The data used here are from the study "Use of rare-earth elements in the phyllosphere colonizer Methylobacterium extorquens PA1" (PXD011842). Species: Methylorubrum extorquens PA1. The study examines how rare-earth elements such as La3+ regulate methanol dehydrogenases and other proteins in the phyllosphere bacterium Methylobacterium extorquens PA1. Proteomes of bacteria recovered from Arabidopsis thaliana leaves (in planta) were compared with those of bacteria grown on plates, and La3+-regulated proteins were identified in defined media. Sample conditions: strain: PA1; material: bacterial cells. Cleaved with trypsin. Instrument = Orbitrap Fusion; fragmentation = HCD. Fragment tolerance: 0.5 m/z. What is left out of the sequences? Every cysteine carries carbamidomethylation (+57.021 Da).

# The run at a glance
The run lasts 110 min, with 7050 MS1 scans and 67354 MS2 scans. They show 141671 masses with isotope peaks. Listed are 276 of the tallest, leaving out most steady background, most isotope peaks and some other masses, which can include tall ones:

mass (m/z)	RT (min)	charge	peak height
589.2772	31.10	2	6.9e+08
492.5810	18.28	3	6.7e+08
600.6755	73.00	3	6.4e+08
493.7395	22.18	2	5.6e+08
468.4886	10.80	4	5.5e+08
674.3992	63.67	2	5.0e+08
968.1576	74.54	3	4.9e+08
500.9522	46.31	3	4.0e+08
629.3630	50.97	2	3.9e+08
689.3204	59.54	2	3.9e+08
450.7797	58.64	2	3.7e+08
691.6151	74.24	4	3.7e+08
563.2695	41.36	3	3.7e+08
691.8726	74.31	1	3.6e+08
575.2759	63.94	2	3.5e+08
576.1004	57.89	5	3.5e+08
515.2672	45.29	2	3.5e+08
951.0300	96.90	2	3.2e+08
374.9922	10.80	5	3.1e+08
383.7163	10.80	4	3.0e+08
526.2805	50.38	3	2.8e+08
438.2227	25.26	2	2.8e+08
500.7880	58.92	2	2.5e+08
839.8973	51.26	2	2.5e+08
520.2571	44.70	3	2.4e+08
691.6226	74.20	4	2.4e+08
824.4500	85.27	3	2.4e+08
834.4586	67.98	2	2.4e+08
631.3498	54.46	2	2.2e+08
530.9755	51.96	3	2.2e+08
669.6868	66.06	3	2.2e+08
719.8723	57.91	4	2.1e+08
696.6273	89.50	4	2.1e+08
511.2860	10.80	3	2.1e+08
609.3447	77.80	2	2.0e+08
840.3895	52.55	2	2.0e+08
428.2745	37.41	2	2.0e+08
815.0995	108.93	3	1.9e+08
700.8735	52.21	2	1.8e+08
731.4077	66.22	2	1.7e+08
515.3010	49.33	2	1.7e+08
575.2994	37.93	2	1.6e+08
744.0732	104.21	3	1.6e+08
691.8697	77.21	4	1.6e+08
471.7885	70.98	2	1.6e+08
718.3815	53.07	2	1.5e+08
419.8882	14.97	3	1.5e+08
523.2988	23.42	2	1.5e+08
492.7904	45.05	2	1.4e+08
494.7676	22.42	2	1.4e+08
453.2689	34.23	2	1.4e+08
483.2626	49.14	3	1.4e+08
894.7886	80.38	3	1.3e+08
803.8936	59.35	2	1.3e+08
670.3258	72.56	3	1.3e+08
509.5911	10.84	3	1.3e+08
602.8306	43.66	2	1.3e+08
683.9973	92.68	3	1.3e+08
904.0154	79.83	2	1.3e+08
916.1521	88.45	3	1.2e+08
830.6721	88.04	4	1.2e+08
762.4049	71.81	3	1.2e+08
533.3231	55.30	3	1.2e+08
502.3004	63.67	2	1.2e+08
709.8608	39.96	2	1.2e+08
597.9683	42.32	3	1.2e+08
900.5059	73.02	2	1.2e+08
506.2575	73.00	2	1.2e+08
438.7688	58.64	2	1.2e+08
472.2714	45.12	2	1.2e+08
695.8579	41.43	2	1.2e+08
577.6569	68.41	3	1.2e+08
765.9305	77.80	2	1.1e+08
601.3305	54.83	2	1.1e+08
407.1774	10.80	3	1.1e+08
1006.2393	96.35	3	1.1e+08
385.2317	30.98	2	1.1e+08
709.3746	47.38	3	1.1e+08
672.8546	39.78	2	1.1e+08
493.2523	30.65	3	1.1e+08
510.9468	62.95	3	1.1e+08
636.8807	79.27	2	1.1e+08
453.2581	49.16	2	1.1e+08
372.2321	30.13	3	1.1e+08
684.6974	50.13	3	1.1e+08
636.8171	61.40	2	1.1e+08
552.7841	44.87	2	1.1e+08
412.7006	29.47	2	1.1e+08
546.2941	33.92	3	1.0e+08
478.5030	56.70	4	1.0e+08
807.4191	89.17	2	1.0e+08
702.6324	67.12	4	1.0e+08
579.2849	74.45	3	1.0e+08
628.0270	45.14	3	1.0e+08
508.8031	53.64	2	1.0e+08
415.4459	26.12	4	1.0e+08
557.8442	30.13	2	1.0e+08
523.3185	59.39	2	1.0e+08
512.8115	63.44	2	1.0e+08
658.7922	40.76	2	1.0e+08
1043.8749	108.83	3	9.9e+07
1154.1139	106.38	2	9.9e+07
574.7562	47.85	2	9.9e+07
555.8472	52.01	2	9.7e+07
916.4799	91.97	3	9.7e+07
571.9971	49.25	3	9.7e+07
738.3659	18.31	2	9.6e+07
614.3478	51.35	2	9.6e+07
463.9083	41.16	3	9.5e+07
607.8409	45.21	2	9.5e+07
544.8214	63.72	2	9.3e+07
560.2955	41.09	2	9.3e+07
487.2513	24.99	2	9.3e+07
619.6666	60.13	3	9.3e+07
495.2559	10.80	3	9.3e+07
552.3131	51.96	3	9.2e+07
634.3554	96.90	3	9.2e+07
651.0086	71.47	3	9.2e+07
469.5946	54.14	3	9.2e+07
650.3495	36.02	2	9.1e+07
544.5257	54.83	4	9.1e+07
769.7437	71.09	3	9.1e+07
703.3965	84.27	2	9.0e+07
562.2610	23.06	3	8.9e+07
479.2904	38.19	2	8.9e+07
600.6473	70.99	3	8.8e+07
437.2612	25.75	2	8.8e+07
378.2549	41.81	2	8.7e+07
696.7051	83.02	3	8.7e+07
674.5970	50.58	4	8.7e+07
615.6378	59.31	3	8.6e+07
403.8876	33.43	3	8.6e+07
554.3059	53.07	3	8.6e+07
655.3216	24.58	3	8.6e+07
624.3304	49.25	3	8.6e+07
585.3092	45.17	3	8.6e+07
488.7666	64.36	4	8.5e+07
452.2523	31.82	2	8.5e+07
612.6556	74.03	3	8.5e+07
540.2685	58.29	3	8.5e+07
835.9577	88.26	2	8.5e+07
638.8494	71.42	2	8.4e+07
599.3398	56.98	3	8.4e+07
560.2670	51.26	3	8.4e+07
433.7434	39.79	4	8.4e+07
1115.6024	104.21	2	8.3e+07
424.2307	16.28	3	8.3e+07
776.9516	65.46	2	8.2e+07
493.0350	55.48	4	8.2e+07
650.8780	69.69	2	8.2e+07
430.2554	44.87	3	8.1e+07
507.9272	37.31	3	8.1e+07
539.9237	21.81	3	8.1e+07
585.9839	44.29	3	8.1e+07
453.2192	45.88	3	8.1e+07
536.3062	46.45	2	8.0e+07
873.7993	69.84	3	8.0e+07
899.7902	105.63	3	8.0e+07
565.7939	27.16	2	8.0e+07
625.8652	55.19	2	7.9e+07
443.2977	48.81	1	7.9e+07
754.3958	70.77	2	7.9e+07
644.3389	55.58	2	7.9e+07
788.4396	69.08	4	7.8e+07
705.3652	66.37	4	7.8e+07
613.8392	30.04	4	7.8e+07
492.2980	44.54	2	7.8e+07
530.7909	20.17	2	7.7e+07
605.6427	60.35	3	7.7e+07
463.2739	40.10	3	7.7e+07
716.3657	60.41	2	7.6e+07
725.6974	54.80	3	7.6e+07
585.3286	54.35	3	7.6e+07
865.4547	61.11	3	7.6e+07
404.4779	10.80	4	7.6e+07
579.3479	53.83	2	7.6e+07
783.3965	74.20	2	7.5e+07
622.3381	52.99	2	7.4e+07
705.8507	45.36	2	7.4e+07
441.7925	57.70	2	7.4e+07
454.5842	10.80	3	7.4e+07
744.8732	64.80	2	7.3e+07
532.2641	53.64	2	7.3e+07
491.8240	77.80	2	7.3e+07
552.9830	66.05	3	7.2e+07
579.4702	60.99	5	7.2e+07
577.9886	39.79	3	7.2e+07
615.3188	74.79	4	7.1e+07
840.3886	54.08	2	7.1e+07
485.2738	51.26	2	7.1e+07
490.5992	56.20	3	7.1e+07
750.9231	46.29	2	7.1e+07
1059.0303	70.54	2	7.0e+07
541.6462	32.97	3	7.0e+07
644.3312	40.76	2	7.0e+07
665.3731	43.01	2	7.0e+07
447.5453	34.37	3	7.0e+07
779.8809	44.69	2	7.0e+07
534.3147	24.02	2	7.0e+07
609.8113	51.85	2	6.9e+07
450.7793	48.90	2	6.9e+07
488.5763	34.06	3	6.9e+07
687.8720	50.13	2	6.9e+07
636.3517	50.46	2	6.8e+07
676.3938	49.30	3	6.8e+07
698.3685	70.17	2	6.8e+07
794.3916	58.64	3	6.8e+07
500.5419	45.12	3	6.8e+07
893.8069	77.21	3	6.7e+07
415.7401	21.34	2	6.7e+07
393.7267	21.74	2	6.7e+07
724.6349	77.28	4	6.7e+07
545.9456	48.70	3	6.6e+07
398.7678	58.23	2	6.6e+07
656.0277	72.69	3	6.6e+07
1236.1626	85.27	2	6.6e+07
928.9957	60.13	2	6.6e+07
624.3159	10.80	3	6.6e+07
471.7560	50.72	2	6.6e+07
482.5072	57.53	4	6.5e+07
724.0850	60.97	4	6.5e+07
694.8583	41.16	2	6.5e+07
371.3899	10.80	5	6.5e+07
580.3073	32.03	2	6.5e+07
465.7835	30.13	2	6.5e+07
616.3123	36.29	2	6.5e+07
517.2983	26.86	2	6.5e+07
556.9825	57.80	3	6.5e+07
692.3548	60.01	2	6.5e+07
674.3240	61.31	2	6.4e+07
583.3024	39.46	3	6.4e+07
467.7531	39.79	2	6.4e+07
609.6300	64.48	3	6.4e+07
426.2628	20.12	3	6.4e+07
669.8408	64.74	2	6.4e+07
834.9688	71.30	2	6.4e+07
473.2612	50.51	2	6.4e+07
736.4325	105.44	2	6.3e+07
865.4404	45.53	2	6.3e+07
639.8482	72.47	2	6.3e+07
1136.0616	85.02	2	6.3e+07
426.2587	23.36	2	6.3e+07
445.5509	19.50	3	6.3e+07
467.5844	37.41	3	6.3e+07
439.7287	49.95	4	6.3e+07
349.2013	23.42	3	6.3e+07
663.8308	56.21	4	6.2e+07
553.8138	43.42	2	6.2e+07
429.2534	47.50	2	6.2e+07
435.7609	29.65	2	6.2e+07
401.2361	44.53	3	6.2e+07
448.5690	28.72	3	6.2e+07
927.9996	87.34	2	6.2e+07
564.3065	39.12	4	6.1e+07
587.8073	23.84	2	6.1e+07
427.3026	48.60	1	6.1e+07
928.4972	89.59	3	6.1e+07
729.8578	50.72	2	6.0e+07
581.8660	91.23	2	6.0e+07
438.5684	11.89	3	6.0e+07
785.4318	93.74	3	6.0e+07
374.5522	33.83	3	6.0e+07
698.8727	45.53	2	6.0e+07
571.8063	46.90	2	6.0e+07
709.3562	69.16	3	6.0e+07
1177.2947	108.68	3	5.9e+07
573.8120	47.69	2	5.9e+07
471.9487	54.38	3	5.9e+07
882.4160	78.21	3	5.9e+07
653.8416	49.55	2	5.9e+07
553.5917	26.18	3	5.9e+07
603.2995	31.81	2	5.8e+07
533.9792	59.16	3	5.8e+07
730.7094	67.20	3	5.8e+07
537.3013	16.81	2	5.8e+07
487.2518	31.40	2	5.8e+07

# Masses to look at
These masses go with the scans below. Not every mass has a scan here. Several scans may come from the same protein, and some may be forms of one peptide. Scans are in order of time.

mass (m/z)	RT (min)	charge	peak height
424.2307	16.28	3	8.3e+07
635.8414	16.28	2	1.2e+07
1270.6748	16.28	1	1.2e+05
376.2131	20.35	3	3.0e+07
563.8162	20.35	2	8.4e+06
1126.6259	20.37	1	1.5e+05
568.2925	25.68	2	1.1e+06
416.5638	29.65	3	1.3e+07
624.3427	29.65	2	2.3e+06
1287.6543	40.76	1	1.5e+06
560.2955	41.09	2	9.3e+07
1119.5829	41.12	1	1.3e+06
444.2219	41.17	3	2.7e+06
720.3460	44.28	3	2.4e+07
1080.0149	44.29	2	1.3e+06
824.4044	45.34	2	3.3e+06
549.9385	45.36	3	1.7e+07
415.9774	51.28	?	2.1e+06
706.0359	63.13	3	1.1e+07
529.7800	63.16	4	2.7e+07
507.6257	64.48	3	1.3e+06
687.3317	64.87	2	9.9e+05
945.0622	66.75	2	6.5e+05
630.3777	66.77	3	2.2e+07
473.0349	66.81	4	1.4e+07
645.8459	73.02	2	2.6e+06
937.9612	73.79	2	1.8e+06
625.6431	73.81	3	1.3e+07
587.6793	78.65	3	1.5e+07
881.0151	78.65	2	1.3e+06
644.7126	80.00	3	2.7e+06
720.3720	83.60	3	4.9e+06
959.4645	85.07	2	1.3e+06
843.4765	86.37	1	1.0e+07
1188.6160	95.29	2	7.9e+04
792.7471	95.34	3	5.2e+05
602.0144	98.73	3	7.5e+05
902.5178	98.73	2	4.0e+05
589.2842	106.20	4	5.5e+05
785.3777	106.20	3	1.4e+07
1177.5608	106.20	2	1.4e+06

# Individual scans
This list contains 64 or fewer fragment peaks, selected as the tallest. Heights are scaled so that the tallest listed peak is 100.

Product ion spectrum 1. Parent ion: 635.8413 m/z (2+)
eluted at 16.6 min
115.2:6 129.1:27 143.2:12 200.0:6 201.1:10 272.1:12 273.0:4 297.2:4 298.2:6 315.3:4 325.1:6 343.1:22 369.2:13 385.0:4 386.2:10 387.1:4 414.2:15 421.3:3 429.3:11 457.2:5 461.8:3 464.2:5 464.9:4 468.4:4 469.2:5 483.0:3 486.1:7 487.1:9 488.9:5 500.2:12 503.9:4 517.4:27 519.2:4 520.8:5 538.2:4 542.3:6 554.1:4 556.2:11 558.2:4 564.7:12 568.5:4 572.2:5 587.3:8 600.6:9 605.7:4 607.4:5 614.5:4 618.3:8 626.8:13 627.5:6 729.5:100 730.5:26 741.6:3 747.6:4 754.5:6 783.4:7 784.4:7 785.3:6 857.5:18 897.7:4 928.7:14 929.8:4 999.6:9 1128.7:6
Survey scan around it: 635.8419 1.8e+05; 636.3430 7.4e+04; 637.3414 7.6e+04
Best hit: AAEAAKPDAGTLR - 0.99
Fragment assignments:
y5 517.4
y7 729.5
y8 857.5
y9 928.7
y9++ 464.9
y10 999.6
y11 1128.7
y12++ 600.6
b2 143.2
b3 272.1
b4 343.1
b5 414.2
b6 542.3
b8 754.5
a2 115.2
a4 315.3
a5 386.2
y4-NH3 or y8++ 429.3
y10++ or y5-NH3 500.2
prec-H2O++ 626.8
y7 isotope 730.5
y9 isotope 929.8

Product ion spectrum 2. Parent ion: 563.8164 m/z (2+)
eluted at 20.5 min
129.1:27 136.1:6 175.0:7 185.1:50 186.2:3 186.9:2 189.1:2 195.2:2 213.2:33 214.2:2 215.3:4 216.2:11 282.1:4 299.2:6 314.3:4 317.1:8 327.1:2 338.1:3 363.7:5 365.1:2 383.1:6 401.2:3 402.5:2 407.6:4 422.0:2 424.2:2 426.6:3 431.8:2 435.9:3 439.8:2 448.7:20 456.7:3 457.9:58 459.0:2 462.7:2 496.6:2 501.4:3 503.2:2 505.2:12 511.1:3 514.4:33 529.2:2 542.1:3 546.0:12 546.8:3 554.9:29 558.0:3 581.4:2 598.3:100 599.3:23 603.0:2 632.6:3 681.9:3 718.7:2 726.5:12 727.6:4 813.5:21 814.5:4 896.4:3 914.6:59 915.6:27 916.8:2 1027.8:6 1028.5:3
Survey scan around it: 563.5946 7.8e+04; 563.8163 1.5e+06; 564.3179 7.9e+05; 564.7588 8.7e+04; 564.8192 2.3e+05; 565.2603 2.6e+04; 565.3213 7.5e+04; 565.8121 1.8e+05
Best hit: VLTSKPYYR - 0.99
Fragment assignments:
y4 598.3
y5 726.5
y6 813.5
y7 914.6
y7++ 457.9
y8 1027.8
y8++ 514.4
b2 213.2
b3 314.3
b4 401.2
y4-NH3 581.4
y7-H2O++ 448.7
b2-H2O 195.2
a2 185.1
prec-H2O++ 554.9
Y immonium 136.1
y4 isotope 599.3
y5 isotope 727.6
y6 isotope 814.5
y7 isotope 915.6

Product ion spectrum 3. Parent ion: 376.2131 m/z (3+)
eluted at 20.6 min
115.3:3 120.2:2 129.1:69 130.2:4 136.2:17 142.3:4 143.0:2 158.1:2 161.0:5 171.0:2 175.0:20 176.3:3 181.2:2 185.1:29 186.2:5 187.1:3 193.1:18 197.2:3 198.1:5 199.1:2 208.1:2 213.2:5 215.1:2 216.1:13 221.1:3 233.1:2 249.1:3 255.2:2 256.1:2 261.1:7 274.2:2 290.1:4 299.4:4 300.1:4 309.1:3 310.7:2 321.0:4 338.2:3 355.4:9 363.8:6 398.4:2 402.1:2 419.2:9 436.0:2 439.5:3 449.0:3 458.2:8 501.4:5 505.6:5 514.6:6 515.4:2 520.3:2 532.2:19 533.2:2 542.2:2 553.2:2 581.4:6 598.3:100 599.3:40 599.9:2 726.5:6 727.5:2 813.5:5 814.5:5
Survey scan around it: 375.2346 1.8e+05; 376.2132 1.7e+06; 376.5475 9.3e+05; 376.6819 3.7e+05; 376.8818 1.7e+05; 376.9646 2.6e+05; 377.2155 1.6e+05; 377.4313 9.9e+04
The same neutral mass as scan 2, in a different charge state and at about the same time. Shared peaks include scan 2's b2, y4, y5 and y6.
Best hit: VLTSKPYYR - 0.99
Fragment assignments:
y1 175.0
y2 338.2
y3 501.4
y4 598.3
y5 726.5
y5++ 363.8
y6 813.5
b2 213.2
y5-NH3++ 355.4
a2 185.1
Y immonium 136.2
y4 isotope 599.3
y5 isotope 727.5

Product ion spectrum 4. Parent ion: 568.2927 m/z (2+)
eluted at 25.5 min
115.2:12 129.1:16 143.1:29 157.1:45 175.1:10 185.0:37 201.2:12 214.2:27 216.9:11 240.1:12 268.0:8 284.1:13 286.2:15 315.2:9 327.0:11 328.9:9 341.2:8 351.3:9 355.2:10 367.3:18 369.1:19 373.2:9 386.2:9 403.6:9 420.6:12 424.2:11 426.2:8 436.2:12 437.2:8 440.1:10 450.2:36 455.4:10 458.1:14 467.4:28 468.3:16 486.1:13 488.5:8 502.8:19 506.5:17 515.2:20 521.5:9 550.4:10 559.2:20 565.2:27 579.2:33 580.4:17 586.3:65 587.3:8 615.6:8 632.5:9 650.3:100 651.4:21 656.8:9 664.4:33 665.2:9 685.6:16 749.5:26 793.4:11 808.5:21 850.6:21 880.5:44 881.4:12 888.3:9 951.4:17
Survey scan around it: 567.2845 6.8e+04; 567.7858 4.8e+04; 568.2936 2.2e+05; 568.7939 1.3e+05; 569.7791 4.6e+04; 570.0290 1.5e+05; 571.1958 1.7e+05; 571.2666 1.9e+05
Best hit: IATTVAEAM[Oxidation]GR - 0.99
Fragment assignments:
y1 175.1
y4 450.2
y5 579.2
y6 650.3
y7 749.5
y9 951.4
b2 185.0
b3 286.2
b4-H2O 369.1
a2 157.1
prec-H2O++ 559.2
y6 isotope 651.4

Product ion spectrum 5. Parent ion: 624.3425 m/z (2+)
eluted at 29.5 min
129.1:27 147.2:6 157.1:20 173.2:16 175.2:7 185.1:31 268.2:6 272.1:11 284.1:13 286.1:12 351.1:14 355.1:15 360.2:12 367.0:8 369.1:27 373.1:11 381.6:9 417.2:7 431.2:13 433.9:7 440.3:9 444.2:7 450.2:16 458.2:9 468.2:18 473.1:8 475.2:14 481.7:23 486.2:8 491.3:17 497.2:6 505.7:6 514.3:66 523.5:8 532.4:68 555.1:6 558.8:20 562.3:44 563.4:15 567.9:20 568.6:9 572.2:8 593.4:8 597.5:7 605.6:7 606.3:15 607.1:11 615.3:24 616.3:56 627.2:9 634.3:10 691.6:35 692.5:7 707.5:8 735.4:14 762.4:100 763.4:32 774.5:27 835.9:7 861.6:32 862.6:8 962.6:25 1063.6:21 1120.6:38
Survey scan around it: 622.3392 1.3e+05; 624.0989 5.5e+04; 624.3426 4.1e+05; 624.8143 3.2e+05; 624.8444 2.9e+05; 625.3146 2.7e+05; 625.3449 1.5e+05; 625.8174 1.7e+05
Compared with scan 4, the neutral mass is about 112.10 Da heavier. Recurring here: that scan's b2 and b3. Shifted by that mass: scan 4's y4 to 562.3 (y5 here), y5 to 691.6 (y6 here), y6 to 762.4 (y7 here), y7 to 861.6 (y8 here), y9 to 1063.6 (y10 here).
Best hit: IATTVAEAMGRK - 0.99
Fragment assignments:
y1 147.2
y3 360.2
y4 491.3
y5 562.3
y6 691.6
y7 762.4
y8 861.6
y8++ 431.2
y9 962.6
y9++ 481.7
y10 1063.6
y10++ 532.4
y11++ 567.9
b2 185.1
b3 286.1
b5 486.2
y1-H2O 129.1
y10-H2O++ 523.5
b3-H2O 268.2
b5-H2O 468.2
a2 157.1
prec-H2O++ 615.3
prec-NH3++ 616.3
y5 isotope 563.4
y6 isotope 692.5
y7 isotope 763.4
y8 isotope 862.6

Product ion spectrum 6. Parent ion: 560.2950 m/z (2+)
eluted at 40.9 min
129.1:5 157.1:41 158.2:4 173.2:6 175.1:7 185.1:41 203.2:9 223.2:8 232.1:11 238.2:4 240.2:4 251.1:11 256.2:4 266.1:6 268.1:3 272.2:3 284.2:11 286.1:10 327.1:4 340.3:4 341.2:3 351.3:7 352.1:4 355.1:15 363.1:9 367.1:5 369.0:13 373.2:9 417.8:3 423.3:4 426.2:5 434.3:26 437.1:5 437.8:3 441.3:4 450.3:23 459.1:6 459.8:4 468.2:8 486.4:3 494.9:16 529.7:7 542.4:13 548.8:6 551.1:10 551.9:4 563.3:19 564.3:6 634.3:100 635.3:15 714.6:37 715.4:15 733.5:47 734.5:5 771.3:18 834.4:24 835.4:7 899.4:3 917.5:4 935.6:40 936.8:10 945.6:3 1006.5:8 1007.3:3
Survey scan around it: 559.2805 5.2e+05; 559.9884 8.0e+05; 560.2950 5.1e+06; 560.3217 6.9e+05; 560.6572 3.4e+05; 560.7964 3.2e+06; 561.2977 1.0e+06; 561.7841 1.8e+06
Against scan 4, the neutral mass is about 16.00 Da lighter. Shared peaks include scan 4's b2, b3 and y1. Moved by the same mass: that scan's y4 to 434.3, y5 to 563.3, y6 to 634.3, y7 to 733.5, y9 to 935.6.
Best hit: IATTVAEAMGR - 0.99
Fragment assignments:
y1 175.1
y2 232.1
y3 363.1
y4 434.3
y5 563.3
y6 634.3
y7 733.5
y8 834.4
y8++ 417.8
y9 935.6
y10 1006.5
b2 185.1
b3 286.1
b5 486.4
b10 945.6
y10-H2O++ 494.9
a2 157.1
y9++ or b5-H2O 468.2
prec-H2O++ 551.1
y5 isotope 564.3
y6 isotope 635.3
y7 isotope 734.5
y8 isotope 835.4

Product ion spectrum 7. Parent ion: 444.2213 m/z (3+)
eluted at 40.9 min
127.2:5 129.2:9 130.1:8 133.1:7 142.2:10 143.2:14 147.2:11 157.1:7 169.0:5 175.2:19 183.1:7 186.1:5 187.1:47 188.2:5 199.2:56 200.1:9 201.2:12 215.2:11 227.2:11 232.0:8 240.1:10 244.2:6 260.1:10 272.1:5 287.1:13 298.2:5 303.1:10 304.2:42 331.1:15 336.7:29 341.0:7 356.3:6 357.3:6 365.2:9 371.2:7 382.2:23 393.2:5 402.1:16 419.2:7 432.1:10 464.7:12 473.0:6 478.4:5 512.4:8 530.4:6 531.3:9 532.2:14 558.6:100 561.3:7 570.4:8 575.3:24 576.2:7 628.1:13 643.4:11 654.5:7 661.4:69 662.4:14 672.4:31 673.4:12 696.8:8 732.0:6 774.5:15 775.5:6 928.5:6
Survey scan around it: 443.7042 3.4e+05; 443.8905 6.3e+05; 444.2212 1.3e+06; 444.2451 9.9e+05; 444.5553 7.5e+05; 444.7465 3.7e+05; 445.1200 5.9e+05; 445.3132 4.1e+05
Best hit: VCAAEQPPLSMK - 0.99
Fragment assignments:
y1 147.2
y3 365.2
y3++ 183.1
y4 478.4
y5 575.3
y6 672.4
y6++ 336.7
b2 260.1
b3 331.1
b4 402.1
b5 531.3
y1-H2O 129.2
a3 303.1
y5 isotope 576.2
y6 isotope 673.4

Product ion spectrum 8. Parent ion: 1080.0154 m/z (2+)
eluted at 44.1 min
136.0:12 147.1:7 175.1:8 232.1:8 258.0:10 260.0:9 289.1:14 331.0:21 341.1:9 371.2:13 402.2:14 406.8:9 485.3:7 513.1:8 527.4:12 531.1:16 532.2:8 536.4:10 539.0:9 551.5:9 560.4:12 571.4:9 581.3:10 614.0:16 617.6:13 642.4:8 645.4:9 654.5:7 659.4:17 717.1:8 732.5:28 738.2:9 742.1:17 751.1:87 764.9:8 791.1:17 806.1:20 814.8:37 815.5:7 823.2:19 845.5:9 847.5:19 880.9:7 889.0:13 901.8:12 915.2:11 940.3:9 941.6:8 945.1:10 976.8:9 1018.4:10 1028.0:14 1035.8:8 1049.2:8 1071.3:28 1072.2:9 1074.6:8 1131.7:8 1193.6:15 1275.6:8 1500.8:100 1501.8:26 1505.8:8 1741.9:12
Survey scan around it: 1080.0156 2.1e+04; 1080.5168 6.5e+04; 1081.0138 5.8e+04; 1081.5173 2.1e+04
Compared with scan 7, the neutral mass is about 828.37 Da heavier. Recurring here: that scan's b2, b3, b4 and b5. Shifted by that mass, divided by the ion's charge: scan 7's y3 to 1193.6 (y11 here), y6 to 1500.8 (y14 here), y6++ to 751.1 (y14++ here).
Best hit: VCAAEQPPLSMKDGSGLENR - 0.99
Fragment assignments:
y1 175.1
y2 289.1
y7 732.5
y8 847.5
y11 1193.6
y14 1500.8
y14++ 751.1
y17++ 915.2
b2 260.0
b3 331.0
b4 402.2
b5 531.1
b6 659.4
b17 1741.9
y5-NH3 571.4
y14-H2O++ 742.1
y18-H2O++ 941.6
b5-H2O 513.1
b6-NH3 642.4
b7-H2O 738.2
a2 232.1
y15-H2O++ or b16-H2O++ 806.1
y15++ or b16++ 814.8
prec-H2O++ 1071.3
y14 isotope 1501.8

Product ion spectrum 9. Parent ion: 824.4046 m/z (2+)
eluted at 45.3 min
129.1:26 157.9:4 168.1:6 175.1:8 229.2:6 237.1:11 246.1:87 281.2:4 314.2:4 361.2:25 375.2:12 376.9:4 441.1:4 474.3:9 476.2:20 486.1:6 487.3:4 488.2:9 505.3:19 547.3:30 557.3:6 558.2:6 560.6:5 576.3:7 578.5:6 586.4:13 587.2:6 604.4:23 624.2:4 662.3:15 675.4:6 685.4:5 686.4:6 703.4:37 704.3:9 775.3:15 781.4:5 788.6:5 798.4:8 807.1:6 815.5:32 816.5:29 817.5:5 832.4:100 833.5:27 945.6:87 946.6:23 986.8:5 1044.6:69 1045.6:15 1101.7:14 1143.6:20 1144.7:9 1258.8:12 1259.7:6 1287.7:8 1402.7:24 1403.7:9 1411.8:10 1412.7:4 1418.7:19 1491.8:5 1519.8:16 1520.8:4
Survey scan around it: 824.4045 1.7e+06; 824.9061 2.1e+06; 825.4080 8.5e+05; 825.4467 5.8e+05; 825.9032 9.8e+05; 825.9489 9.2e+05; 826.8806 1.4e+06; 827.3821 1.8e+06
Best hit: KTCDVVIGLDADDAR - 0.99
Fragment assignments:
y1 175.1
y2 246.1
y3 361.2
y4 476.2
y5 547.3
y6 662.3
y7 775.3
y8 832.4
y9 945.6
y10 1044.6
y11 1143.6
y12 1258.8
y13 1418.7
y14 1519.8
b4 505.3
b5 604.4
b6 703.4
b9 986.8
b10 1101.7
b12 1287.7
b13 1402.7
y2-NH3 229.2
b4-NH3 488.2
b5-H2O 586.4
b6-H2O 685.4
b6-NH3 686.4
b7-H2O 798.4
a5 576.3
a6 675.4
prec-H2O++ 815.5
b6 isotope 704.3
y8 isotope 833.5
y9 isotope 946.6
y10 isotope 1045.6
y11 isotope 1144.7
b13 isotope 1403.7
y14 isotope 1520.8

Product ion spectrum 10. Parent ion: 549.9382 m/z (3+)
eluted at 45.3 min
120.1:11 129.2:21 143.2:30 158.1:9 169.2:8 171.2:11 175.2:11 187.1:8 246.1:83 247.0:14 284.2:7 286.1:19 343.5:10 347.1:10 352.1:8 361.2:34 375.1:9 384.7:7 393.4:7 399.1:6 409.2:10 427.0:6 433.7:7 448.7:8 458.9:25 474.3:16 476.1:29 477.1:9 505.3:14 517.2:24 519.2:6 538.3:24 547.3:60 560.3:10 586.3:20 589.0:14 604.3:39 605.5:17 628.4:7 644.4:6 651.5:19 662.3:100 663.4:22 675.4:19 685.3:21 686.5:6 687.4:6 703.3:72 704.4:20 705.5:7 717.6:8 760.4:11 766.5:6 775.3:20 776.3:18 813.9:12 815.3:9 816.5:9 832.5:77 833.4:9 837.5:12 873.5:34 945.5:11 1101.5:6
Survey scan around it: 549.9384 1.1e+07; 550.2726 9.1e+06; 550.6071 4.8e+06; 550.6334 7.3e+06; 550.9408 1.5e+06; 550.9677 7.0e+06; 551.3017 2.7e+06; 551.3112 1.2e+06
Same neutral mass as scan 9, at another charge and at about the same time. Recurring here: that scan's y2, y3, y4, y5, y6, y7, y8 and y9.
Best hit: KTCDVVIGLDADDAR - 0.99
Fragment assignments:
y1 175.2
y2 246.1
y3 361.2
y4 476.1
y5 547.3
y6 662.3
y7 775.3
y8 832.5
y9 945.5
y14++ 760.4
b4 505.3
b5 604.3
b6 703.3
b6++ 352.1
b8 873.5
b10 1101.5
y1-NH3 158.1
y8-NH3 815.3
b6-H2O 685.3
a6 675.4
y4 isotope 477.1
y6 isotope 663.4
b6-H2O isotope 686.5
b6 isotope 704.4
y8 isotope 833.4

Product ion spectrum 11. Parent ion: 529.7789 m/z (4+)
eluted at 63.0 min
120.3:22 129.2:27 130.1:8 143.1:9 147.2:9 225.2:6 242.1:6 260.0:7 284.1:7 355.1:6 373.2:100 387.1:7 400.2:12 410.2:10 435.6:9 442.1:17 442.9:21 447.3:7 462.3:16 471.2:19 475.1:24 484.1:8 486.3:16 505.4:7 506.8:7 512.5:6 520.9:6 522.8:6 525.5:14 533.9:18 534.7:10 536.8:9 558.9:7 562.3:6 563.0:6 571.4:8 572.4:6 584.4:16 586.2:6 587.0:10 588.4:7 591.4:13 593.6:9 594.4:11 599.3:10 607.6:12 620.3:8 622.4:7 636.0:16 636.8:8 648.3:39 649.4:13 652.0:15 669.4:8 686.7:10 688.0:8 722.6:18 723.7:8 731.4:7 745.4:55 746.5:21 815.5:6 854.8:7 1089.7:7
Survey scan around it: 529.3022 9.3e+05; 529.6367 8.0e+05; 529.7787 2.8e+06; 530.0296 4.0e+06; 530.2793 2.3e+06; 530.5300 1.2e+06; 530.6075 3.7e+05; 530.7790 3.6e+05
Best hit: LKDVSHMVVGFGTPGEAMLK - 0.99
Fragment assignments:
y1 147.2
y4 462.3
y5 591.4
y6 648.3
y7 745.4
b9++ 505.4
b10++ 533.9
b11++ 607.6
b12++ 636.0
b13++ 686.7
y1-H2O 129.2
y11-H2O 1089.7
b2-NH3 225.2
y3-H2O or y7++ 373.2
F immonium 120.3
y6 isotope 649.4
y7 isotope 746.5

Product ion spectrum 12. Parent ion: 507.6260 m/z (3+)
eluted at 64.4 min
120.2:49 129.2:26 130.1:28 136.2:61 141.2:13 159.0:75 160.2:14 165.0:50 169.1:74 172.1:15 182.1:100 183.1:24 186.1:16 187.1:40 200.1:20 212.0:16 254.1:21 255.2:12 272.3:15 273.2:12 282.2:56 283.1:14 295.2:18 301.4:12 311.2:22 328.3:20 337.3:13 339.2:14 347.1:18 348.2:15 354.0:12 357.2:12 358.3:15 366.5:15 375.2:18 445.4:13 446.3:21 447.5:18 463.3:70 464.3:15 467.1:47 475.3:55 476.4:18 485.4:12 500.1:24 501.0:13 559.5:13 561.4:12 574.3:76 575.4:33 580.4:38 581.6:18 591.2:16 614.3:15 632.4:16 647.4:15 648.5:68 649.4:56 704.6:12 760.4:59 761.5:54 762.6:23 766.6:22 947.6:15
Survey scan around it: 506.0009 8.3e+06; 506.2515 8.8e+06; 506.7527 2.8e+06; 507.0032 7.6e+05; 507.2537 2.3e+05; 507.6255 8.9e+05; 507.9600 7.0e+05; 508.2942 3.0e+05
Best hit: KAQFVWLGKPAIY - 0.99
Fragment assignments:
y1 182.1
y2 295.2
y4 463.3
y6 648.5
y8 947.6
b2 200.1
b3 328.3
b4 475.3
b5 574.3
b6 760.4
b11++ 614.3
b3-NH3 311.2
a2 172.1
F immonium 120.2
Y immonium 136.2
W immonium 159.0
y4 isotope 464.3
b4 isotope 476.4
b5 isotope 575.4

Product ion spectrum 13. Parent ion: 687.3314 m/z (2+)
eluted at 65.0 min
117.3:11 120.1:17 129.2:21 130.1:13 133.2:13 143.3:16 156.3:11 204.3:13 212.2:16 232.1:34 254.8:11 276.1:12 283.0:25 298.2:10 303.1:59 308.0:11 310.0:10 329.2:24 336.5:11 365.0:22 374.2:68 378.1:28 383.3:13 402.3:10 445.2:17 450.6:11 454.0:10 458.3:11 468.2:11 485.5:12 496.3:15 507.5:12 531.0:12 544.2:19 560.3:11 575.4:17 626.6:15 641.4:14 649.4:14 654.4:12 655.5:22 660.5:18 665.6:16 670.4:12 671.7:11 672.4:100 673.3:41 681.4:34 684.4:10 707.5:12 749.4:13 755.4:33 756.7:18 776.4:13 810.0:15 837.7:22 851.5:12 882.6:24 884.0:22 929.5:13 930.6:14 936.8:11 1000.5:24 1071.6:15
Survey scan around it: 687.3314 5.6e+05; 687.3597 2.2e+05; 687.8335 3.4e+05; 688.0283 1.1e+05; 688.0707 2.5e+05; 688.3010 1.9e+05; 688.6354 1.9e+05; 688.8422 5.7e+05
Compared with scan 7, the neutral mass is about 43.01 Da heavier. Shared peaks include that scan's y3, y5 and y6. Shifted by that mass: that scan's b2 to 303.1, b3 to 374.2, b4 to 445.2.
Best hit: [Carbamyl]-VCAAEQPPLSMK - 0.90
Fragment assignments:
y3 365.0
y5 575.4
y6 672.4
y8 929.5
y9 1000.5
y10 1071.6
b1 143.3
b2 303.1
b3 374.2
b4 445.2
y6-H2O 654.4
y6 isotope 673.3

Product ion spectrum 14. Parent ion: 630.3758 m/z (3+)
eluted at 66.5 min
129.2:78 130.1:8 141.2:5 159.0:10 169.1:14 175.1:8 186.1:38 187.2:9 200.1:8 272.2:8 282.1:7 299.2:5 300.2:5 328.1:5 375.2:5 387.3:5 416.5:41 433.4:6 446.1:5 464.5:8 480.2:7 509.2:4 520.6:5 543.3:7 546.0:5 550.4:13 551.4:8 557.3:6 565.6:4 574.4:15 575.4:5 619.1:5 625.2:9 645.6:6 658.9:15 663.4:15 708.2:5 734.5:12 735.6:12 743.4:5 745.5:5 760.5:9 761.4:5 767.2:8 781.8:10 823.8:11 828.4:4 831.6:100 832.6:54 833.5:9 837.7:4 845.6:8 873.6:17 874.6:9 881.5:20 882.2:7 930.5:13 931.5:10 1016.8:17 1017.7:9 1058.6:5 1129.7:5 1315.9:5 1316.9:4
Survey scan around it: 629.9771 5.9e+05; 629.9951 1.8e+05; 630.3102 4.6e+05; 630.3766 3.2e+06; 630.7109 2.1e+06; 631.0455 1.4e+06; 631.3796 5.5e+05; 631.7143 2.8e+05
Relative to scan 12, this peptide measures about 368.25 Da heavier. Recurring here: that scan's b2, b5 and b6. Shifted by that mass: scan 12's y1 to 550.4 (y4 here), y2 to 663.4 (y5 here), y4 to 831.6 (y7 here), y6 to 1016.8 (y9 here), y8 to 1315.9 (y11 here).
Best hit: KAQFVWLGKPAIYLVR - 0.99
Fragment assignments:
y1 175.1
y3 387.3
y4 550.4
y5 663.4
y6 734.5
y7 831.6
y7++ 416.5
y9 1016.8
y10 1129.7
y10++ 565.6
y11 1315.9
y12++ 708.2
y13++ 781.8
y15++ 881.5
b2 200.1
b5 574.4
b6 760.5
b7 873.6
b8 930.5
b9 1058.6
y5-H2O 645.6
W immonium 159.0
b5 isotope 575.4
b6 isotope 761.4
y7 isotope 832.6
b7 isotope 874.6
b8 isotope 931.5
y9 isotope 1017.7
y11 isotope 1316.9

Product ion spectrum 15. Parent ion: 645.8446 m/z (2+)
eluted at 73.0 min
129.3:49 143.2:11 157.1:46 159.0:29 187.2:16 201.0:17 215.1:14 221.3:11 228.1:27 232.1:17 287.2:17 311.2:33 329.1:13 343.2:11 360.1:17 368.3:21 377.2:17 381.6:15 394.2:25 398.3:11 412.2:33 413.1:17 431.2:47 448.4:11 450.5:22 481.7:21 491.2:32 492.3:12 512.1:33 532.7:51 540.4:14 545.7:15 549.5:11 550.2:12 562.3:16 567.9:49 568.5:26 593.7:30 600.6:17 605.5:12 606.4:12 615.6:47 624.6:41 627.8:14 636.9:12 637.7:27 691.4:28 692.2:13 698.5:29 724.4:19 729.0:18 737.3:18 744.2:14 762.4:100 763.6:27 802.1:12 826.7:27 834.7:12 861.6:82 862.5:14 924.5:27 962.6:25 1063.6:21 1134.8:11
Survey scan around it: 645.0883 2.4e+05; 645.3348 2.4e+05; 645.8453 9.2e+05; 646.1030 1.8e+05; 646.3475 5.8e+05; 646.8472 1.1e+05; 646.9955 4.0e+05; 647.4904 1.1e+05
Compared with scan 5, the neutral mass is about 43.00 Da heavier. Recurring here: scan 5's y6, y7, y8, y8++, y9, y10, y10++ and y11++. Shifted by that mass: scan 5's b2 to 228.1, b3 to 329.1.
Best hit: [Carbamyl]-IATTVAEAMGRK - 0.90
Fragment assignments:
y3 360.1
y4 491.2
y5 562.3
y6 691.4
y7 762.4
y8 861.6
y8++ 431.2
y9 962.6
y10 1063.6
y10++ 532.7
y11++ 567.9
b1 157.1
b2 228.1
b3 329.1
y3-NH3 343.2
b3-H2O 311.2
b4-H2O 412.2
prec-H2O++ 636.9
y4 isotope 492.3
y6 isotope 692.2
y8 isotope 862.5

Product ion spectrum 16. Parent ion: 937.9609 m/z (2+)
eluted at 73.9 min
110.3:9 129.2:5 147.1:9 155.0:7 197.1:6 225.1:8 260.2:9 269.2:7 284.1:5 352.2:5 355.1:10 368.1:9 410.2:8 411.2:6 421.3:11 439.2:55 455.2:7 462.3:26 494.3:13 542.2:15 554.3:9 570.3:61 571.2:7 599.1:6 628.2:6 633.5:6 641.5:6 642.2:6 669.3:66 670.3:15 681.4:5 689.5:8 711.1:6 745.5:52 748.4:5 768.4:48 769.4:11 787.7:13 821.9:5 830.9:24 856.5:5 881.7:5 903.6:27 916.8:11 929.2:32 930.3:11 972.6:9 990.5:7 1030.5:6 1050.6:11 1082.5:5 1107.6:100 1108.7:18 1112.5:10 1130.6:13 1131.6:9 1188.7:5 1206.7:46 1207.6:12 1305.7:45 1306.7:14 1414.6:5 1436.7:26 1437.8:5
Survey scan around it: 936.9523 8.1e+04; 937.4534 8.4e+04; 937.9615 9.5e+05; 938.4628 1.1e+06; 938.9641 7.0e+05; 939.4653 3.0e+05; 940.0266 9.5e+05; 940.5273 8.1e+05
Compared with scan 11, the neutral mass is about 241.18 Da lighter. Shared peaks include that scan's y1, y4 and y7.
Best hit: DVSHMVVGFGTPGEAMLK - 0.99
Fragment assignments:
y1 147.1
y2 260.2
y4 462.3
y7 745.5
y9 903.6
y10 1050.6
y11 1107.6
y11++ 554.3
y12 1206.7
y13 1305.7
y14 1436.7
y15++ 787.7
y16++ 830.9
b4 439.2
b5 570.3
b6 669.3
b7 768.4
b9 972.6
b11 1130.6
y1-H2O 129.2
y12-H2O 1188.7
y16-H2O++ 821.9
b2-H2O 197.1
b3-H2O 284.1
b4-H2O 421.3
b11-H2O 1112.5
a5 542.2
a6 641.5
prec-H2O++ 929.2
b5 isotope 571.2
b6 isotope 670.3
b7 isotope 769.4
y11 isotope 1108.7
b11 isotope 1131.6
y12 isotope 1207.6
y13 isotope 1306.7
y14 isotope 1437.8

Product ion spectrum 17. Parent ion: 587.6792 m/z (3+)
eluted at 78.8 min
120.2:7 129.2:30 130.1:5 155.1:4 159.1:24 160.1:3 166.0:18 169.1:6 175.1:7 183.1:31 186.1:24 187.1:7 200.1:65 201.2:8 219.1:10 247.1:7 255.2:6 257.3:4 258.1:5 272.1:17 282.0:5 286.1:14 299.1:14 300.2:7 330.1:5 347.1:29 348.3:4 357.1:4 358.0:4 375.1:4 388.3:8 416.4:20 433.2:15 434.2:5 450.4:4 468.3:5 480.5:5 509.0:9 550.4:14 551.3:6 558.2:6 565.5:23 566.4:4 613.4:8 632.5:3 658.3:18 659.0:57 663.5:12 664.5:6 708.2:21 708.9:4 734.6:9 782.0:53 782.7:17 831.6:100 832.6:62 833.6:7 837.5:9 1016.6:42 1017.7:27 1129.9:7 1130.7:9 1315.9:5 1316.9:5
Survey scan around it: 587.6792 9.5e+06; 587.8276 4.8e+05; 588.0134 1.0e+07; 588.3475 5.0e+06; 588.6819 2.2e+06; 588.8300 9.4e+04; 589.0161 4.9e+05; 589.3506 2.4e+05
Against scan 14, this peptide measures about 128.09 Da lighter. Recurring here: scan 14's y7, y7++, y9, y10, y10++, y11, y12++ and y13++. Shifted by that mass: that scan's b6 to 632.5 (b5 here).
Best hit: AQFVWLGKPAIYLVR - 0.99
Fragment assignments:
y1 175.1
y4 550.4
y5 663.5
y6 734.6
y7 831.6
y7++ 416.4
y8++ 480.5
y9 1016.6
y9++ 509.0
y10 1129.9
y10++ 565.5
y11 1315.9
y11++ 658.3
y12++ 708.2
y13++ 782.0
b2 200.1
b3 347.1
b5 632.5
y2-NH3 257.3
b2-NH3 183.1
b3-NH3 330.1
F immonium 120.2
W immonium 159.1
y4 isotope 551.3
y5 isotope 664.5
y7 isotope 832.6
y9 isotope 1017.7
y11 isotope 1316.9

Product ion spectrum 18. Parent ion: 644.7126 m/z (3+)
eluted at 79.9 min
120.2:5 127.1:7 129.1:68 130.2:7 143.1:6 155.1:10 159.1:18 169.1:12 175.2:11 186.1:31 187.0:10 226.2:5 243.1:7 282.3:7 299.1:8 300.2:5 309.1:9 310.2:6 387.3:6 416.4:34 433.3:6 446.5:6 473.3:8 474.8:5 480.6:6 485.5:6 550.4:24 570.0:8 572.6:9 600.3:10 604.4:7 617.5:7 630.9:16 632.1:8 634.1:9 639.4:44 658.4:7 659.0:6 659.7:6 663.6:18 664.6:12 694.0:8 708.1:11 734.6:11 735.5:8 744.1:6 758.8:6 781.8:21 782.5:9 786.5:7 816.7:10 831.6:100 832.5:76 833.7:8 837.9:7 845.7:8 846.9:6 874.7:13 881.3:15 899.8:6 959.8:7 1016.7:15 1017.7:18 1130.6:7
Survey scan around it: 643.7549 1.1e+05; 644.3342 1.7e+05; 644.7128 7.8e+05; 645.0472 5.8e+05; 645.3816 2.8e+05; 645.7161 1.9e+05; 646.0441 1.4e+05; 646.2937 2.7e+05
Against scan 14, this peptide measures about 43.01 Da heavier. Recurring here: scan 14's y5, y6, y7, y7++, y9, y12++, y13++ and y15++. Shifted by that mass: that scan's b2 to 243.1, b5 to 617.5.
Best hit: [Carbamyl]-KAQFVWLGKPAIYLVR - 0.60; K[Carbamyl]AQFVWLGKPAIYLVR - 0.15; something else - 0.25
Too few site-determining ions to place the modification firmly.
Fragment assignments (best match):
y1 175.2
y3 387.3
y4 550.4
y5 663.6
y6 734.6
y7 831.6
y7++ 416.4
y8++ 480.6
y9 1016.7
y12++ 708.1
y13++ 781.8
y14++ 845.7
y15++ 881.3
b2 243.1
b3++ 186.1
b5 617.5
b5++ 309.1
b2-NH3 226.2
b6-NH3 786.5
b5-NH3 or b10++ 600.3
F immonium 120.2
W immonium 159.1

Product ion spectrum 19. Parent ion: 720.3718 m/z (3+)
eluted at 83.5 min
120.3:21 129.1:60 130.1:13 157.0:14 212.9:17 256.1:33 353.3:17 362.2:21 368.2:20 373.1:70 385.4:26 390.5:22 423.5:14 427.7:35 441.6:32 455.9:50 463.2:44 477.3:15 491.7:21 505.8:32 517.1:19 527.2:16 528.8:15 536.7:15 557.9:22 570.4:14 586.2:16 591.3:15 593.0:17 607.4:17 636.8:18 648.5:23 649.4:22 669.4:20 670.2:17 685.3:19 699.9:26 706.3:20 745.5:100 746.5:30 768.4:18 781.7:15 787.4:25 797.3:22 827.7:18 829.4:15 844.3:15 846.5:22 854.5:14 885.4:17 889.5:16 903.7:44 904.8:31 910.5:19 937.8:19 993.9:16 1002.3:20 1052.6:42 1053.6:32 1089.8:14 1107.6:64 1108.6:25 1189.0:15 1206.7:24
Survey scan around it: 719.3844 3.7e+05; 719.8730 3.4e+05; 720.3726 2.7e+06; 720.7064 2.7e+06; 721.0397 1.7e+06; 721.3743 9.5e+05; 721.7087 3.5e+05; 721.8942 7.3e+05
Relative to scan 11, this peptide measures about 43.01 Da heavier. The peaks in common include scan 11's y5, y6 and y7.
Best hit: [Carbamyl]-LKDVSHMVVGFGTPGEAMLK - 0.80; something else - 0.20
Fragment assignments:
y5 591.3
y6 648.5
y7 745.5
y8 846.5
y9 903.7
y11 1107.6
y12 1206.7
y15++ 787.4
y19++ 1002.3
b5 586.2
b6++ 362.2
b7 854.5
b7++ 427.7
b8++ 477.3
b9 1052.6
a1 or y1-H2O 129.1
F immonium 120.3
y7 isotope 746.5
y9 isotope 904.8
b9 isotope 1053.6
y11 isotope 1108.6

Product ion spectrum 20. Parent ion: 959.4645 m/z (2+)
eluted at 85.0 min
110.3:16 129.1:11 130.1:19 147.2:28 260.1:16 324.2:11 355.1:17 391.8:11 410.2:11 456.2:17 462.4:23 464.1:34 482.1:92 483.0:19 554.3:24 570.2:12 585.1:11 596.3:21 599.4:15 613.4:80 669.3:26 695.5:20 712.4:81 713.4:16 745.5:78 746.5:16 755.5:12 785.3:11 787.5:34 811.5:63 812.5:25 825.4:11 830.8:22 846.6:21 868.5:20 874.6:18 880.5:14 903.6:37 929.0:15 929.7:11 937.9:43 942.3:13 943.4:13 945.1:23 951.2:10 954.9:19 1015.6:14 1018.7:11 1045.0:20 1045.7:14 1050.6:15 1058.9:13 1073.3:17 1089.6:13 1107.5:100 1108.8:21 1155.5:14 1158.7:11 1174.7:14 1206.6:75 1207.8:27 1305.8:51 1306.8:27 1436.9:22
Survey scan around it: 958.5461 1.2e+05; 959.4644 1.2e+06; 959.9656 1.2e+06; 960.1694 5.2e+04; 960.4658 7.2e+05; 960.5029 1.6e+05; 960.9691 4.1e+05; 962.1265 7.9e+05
Compared with scan 16, the neutral mass is about 43.01 Da heavier. The peaks in common include that scan's y7, y9, y10, y11, y12, y13, y14 and y15++. Shifted by that mass: scan 16's b4 to 482.1, b5 to 613.4, b6 to 712.4, b7 to 811.5, b9 to 1015.6.
Best hit: [Carbamyl]-DVSHMVVGFGTPGEAMLK - 0.80; something else - 0.20
Fragment assignments:
y1 147.2
y4 462.4
y7 745.5
y8 846.6
y9 903.6
y10 1050.6
y11 1107.5
y12 1206.6
y13 1305.8
y14 1436.9
y15++ 787.5
y17++ 880.5
b4 482.1
b5 613.4
b6 712.4
b7 811.5
b8 868.5
b9 1015.6
y11-H2O 1089.6
H immonium 110.3
b4 isotope 483.0
b6 isotope 713.4
y7 isotope 746.5
b7 isotope 812.5
y12 isotope 1207.8
y13 isotope 1306.8

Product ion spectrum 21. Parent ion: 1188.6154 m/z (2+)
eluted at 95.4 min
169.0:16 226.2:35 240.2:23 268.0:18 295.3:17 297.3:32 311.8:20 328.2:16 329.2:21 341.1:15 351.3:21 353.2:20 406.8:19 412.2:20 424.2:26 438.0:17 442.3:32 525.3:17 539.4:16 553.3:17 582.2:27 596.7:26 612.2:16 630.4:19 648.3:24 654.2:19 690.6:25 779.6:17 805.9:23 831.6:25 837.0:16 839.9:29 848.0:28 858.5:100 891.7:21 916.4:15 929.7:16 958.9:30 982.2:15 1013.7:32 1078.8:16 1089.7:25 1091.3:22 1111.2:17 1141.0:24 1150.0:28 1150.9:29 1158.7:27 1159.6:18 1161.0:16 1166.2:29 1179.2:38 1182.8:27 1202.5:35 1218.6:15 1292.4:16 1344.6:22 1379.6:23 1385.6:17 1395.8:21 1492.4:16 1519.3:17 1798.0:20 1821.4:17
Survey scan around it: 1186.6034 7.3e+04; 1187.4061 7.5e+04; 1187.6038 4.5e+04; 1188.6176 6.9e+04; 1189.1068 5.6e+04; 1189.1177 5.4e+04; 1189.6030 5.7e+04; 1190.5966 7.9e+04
Best hit: TAASVVALTAFAALCAPAQAQDTK - 0.90
Fragment assignments:
y6 690.6
y8 858.5
y9 929.7
y10 1089.7
y11 1202.5
y13 1344.6
b3-H2O 226.2
b5-H2O 412.2
b19-NH3 1798.0
prec-H2O++ 1179.2

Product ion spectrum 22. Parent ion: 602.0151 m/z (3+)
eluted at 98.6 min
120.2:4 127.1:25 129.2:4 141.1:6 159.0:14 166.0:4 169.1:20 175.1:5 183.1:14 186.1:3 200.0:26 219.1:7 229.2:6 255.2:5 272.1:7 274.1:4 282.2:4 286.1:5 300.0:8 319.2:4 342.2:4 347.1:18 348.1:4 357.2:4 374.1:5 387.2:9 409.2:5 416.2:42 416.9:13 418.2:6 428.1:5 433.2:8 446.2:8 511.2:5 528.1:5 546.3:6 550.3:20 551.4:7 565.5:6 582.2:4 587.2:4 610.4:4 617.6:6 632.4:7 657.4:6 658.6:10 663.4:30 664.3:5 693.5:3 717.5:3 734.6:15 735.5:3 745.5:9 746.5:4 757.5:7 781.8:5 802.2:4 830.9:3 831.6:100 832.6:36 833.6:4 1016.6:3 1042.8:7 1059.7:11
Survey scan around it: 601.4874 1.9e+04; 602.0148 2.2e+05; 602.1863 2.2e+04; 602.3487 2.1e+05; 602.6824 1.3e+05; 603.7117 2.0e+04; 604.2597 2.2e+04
Relative to scan 17, this peptide measures about 43.01 Da heavier. Recurring here: scan 17's b3, b5, y1, y4, y5, y6, y7 and y7++. Moved by the same mass: that scan's y9 to 1059.7.
Best hit: AQFVWLGK[Carbamyl]PAIYLVR - 0.90
Fragment assignments:
y1 175.1
y2 274.1
y3 387.2
y4 550.3
y5 663.4
y6 734.6
y7 831.6
y7++ 416.2
y9 1059.7
b2 200.0
b3 347.1
b4 446.2
b5 632.4
b6 745.5
b2-NH3 183.1
a3 319.2
F immonium 120.2
W immonium 159.0
y4 isotope 551.4
y5 isotope 664.3
y6 isotope 735.5
b6 isotope 746.5
y7 isotope 832.6

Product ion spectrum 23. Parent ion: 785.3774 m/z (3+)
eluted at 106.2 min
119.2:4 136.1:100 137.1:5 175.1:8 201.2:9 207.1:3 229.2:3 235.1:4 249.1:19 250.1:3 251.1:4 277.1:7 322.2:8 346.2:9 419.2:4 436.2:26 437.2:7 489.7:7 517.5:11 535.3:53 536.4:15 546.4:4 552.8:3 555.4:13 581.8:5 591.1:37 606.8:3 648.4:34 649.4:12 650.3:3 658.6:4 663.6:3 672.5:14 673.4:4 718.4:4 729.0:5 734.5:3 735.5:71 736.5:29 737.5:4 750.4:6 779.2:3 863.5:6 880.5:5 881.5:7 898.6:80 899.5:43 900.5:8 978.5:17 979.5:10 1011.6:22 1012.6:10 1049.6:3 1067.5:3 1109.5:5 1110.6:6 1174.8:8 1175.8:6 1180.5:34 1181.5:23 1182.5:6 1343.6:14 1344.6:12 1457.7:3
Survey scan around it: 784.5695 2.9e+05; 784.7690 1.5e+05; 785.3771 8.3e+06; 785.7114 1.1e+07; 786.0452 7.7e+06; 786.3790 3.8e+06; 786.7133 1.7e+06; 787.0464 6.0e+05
Best hit: DIGRYEEDMAYLYSLVNFR - 0.99
Fragment assignments:
y1 175.1
y2 322.2
y3 436.2
y4 535.3
y5 648.4
y6 735.5
y7 898.6
y8 1011.6
y9 1174.8
b2 229.2
b6 734.5
b7 863.5
b8 978.5
b8++ 489.7
b9 1109.5
b9++ 555.4
b10 1180.5
b10++ 591.1
b11 1343.6
b11++ 672.5
b12++ 729.0
y3-NH3 419.2
y6-NH3 718.4
y7-H2O 880.5
y7-NH3 881.5
b9-H2O++ 546.4
b10-H2O++ 581.8
a2 201.2
Y immonium 136.1
y3 isotope 437.2
y4 isotope 536.4
y5 isotope 649.4
y6 isotope 736.5
y7 isotope 899.5
b8 isotope 979.5
y8 isotope 1012.6
y9 isotope 1175.8
b10 isotope 1181.5
b11 isotope 1344.6

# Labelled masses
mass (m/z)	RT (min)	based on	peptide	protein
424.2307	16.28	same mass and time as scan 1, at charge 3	AAEAAKPDAGTLR	mxaJ
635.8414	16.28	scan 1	AAEAAKPDAGTLR	mxaJ
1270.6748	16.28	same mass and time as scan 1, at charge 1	AAEAAKPDAGTLR	mxaJ
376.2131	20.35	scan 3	VLTSKPYYR	mxaJ
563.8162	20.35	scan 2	VLTSKPYYR	mxaJ
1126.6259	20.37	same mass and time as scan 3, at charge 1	VLTSKPYYR	mxaJ
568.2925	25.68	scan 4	IATTVAEAM[Oxidation]GR	mxaJ
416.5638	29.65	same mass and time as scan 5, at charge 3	IATTVAEAMGRK	mxaJ
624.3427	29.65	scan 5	IATTVAEAMGRK	mxaJ
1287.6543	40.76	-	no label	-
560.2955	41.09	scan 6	IATTVAEAMGR	mxaJ
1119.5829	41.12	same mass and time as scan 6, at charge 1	IATTVAEAMGR	mxaJ
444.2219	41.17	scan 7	VCAAEQPPLSMK	mxaJ
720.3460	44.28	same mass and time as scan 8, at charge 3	VCAAEQPPLSMKDGSGLENR	mxaJ
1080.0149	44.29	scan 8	VCAAEQPPLSMKDGSGLENR	mxaJ
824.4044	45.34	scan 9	KTCDVVIGLDADDAR	mxaJ
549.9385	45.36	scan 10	KTCDVVIGLDADDAR	mxaJ
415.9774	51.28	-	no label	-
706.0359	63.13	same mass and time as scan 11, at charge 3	LKDVSHMVVGFGTPGEAMLK	mxaJ
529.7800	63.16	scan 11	LKDVSHMVVGFGTPGEAMLK	mxaJ
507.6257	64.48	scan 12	KAQFVWLGKPAIY	mxaJ
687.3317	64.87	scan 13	[Carbamyl]-VCAAEQPPLSMK	mxaJ
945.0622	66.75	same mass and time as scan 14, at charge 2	KAQFVWLGKPAIYLVR	mxaJ
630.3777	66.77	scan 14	KAQFVWLGKPAIYLVR	mxaJ
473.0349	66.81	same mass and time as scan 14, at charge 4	KAQFVWLGKPAIYLVR	mxaJ
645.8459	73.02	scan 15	[Carbamyl]-IATTVAEAMGRK	mxaJ
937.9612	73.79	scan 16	DVSHMVVGFGTPGEAMLK	mxaJ
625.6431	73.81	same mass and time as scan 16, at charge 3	DVSHMVVGFGTPGEAMLK	mxaJ
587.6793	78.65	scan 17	AQFVWLGKPAIYLVR	mxaJ
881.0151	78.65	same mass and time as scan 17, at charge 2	AQFVWLGKPAIYLVR	mxaJ
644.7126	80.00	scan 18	[Carbamyl]-KAQFVWLGKPAIYLVR (uncertain)	mxaJ, if the peptide is right
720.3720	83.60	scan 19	[Carbamyl]-LKDVSHMVVGFGTPGEAMLK (uncertain)	mxaJ, if the peptide is right
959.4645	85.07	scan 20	[Carbamyl]-DVSHMVVGFGTPGEAMLK (uncertain)	mxaJ, if the peptide is right
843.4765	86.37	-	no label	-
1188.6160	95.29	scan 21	TAASVVALTAFAALCAPAQAQDTK	a variant or close relative of mxaJ
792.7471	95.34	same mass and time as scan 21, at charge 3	TAASVVALTAFAALCAPAQAQDTK	a variant or close relative of mxaJ
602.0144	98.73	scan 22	AQFVWLGK[Carbamyl]PAIYLVR	mxaJ
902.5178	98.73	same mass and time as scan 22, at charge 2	AQFVWLGK[Carbamyl]PAIYLVR	mxaJ
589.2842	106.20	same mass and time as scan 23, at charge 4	DIGRYEEDMAYLYSLVNFR	mxaJ
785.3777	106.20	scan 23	DIGRYEEDMAYLYSLVNFR	mxaJ
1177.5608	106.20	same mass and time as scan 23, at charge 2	DIGRYEEDMAYLYSLVNFR	mxaJ

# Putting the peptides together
- Scans 1, 2, 3, 4, 5, 6, 7, 8, 9, 10, 11, 12, 13, 14, 15, 16, 17, 21, 22 and 23: 14 peptides of Methanol oxidation protein MxaJ (mxaJ, A0A2N9AKP6, Methylorubrum extorquens) or of its close relatives. Scans 18, 19 and 20 may belong here too.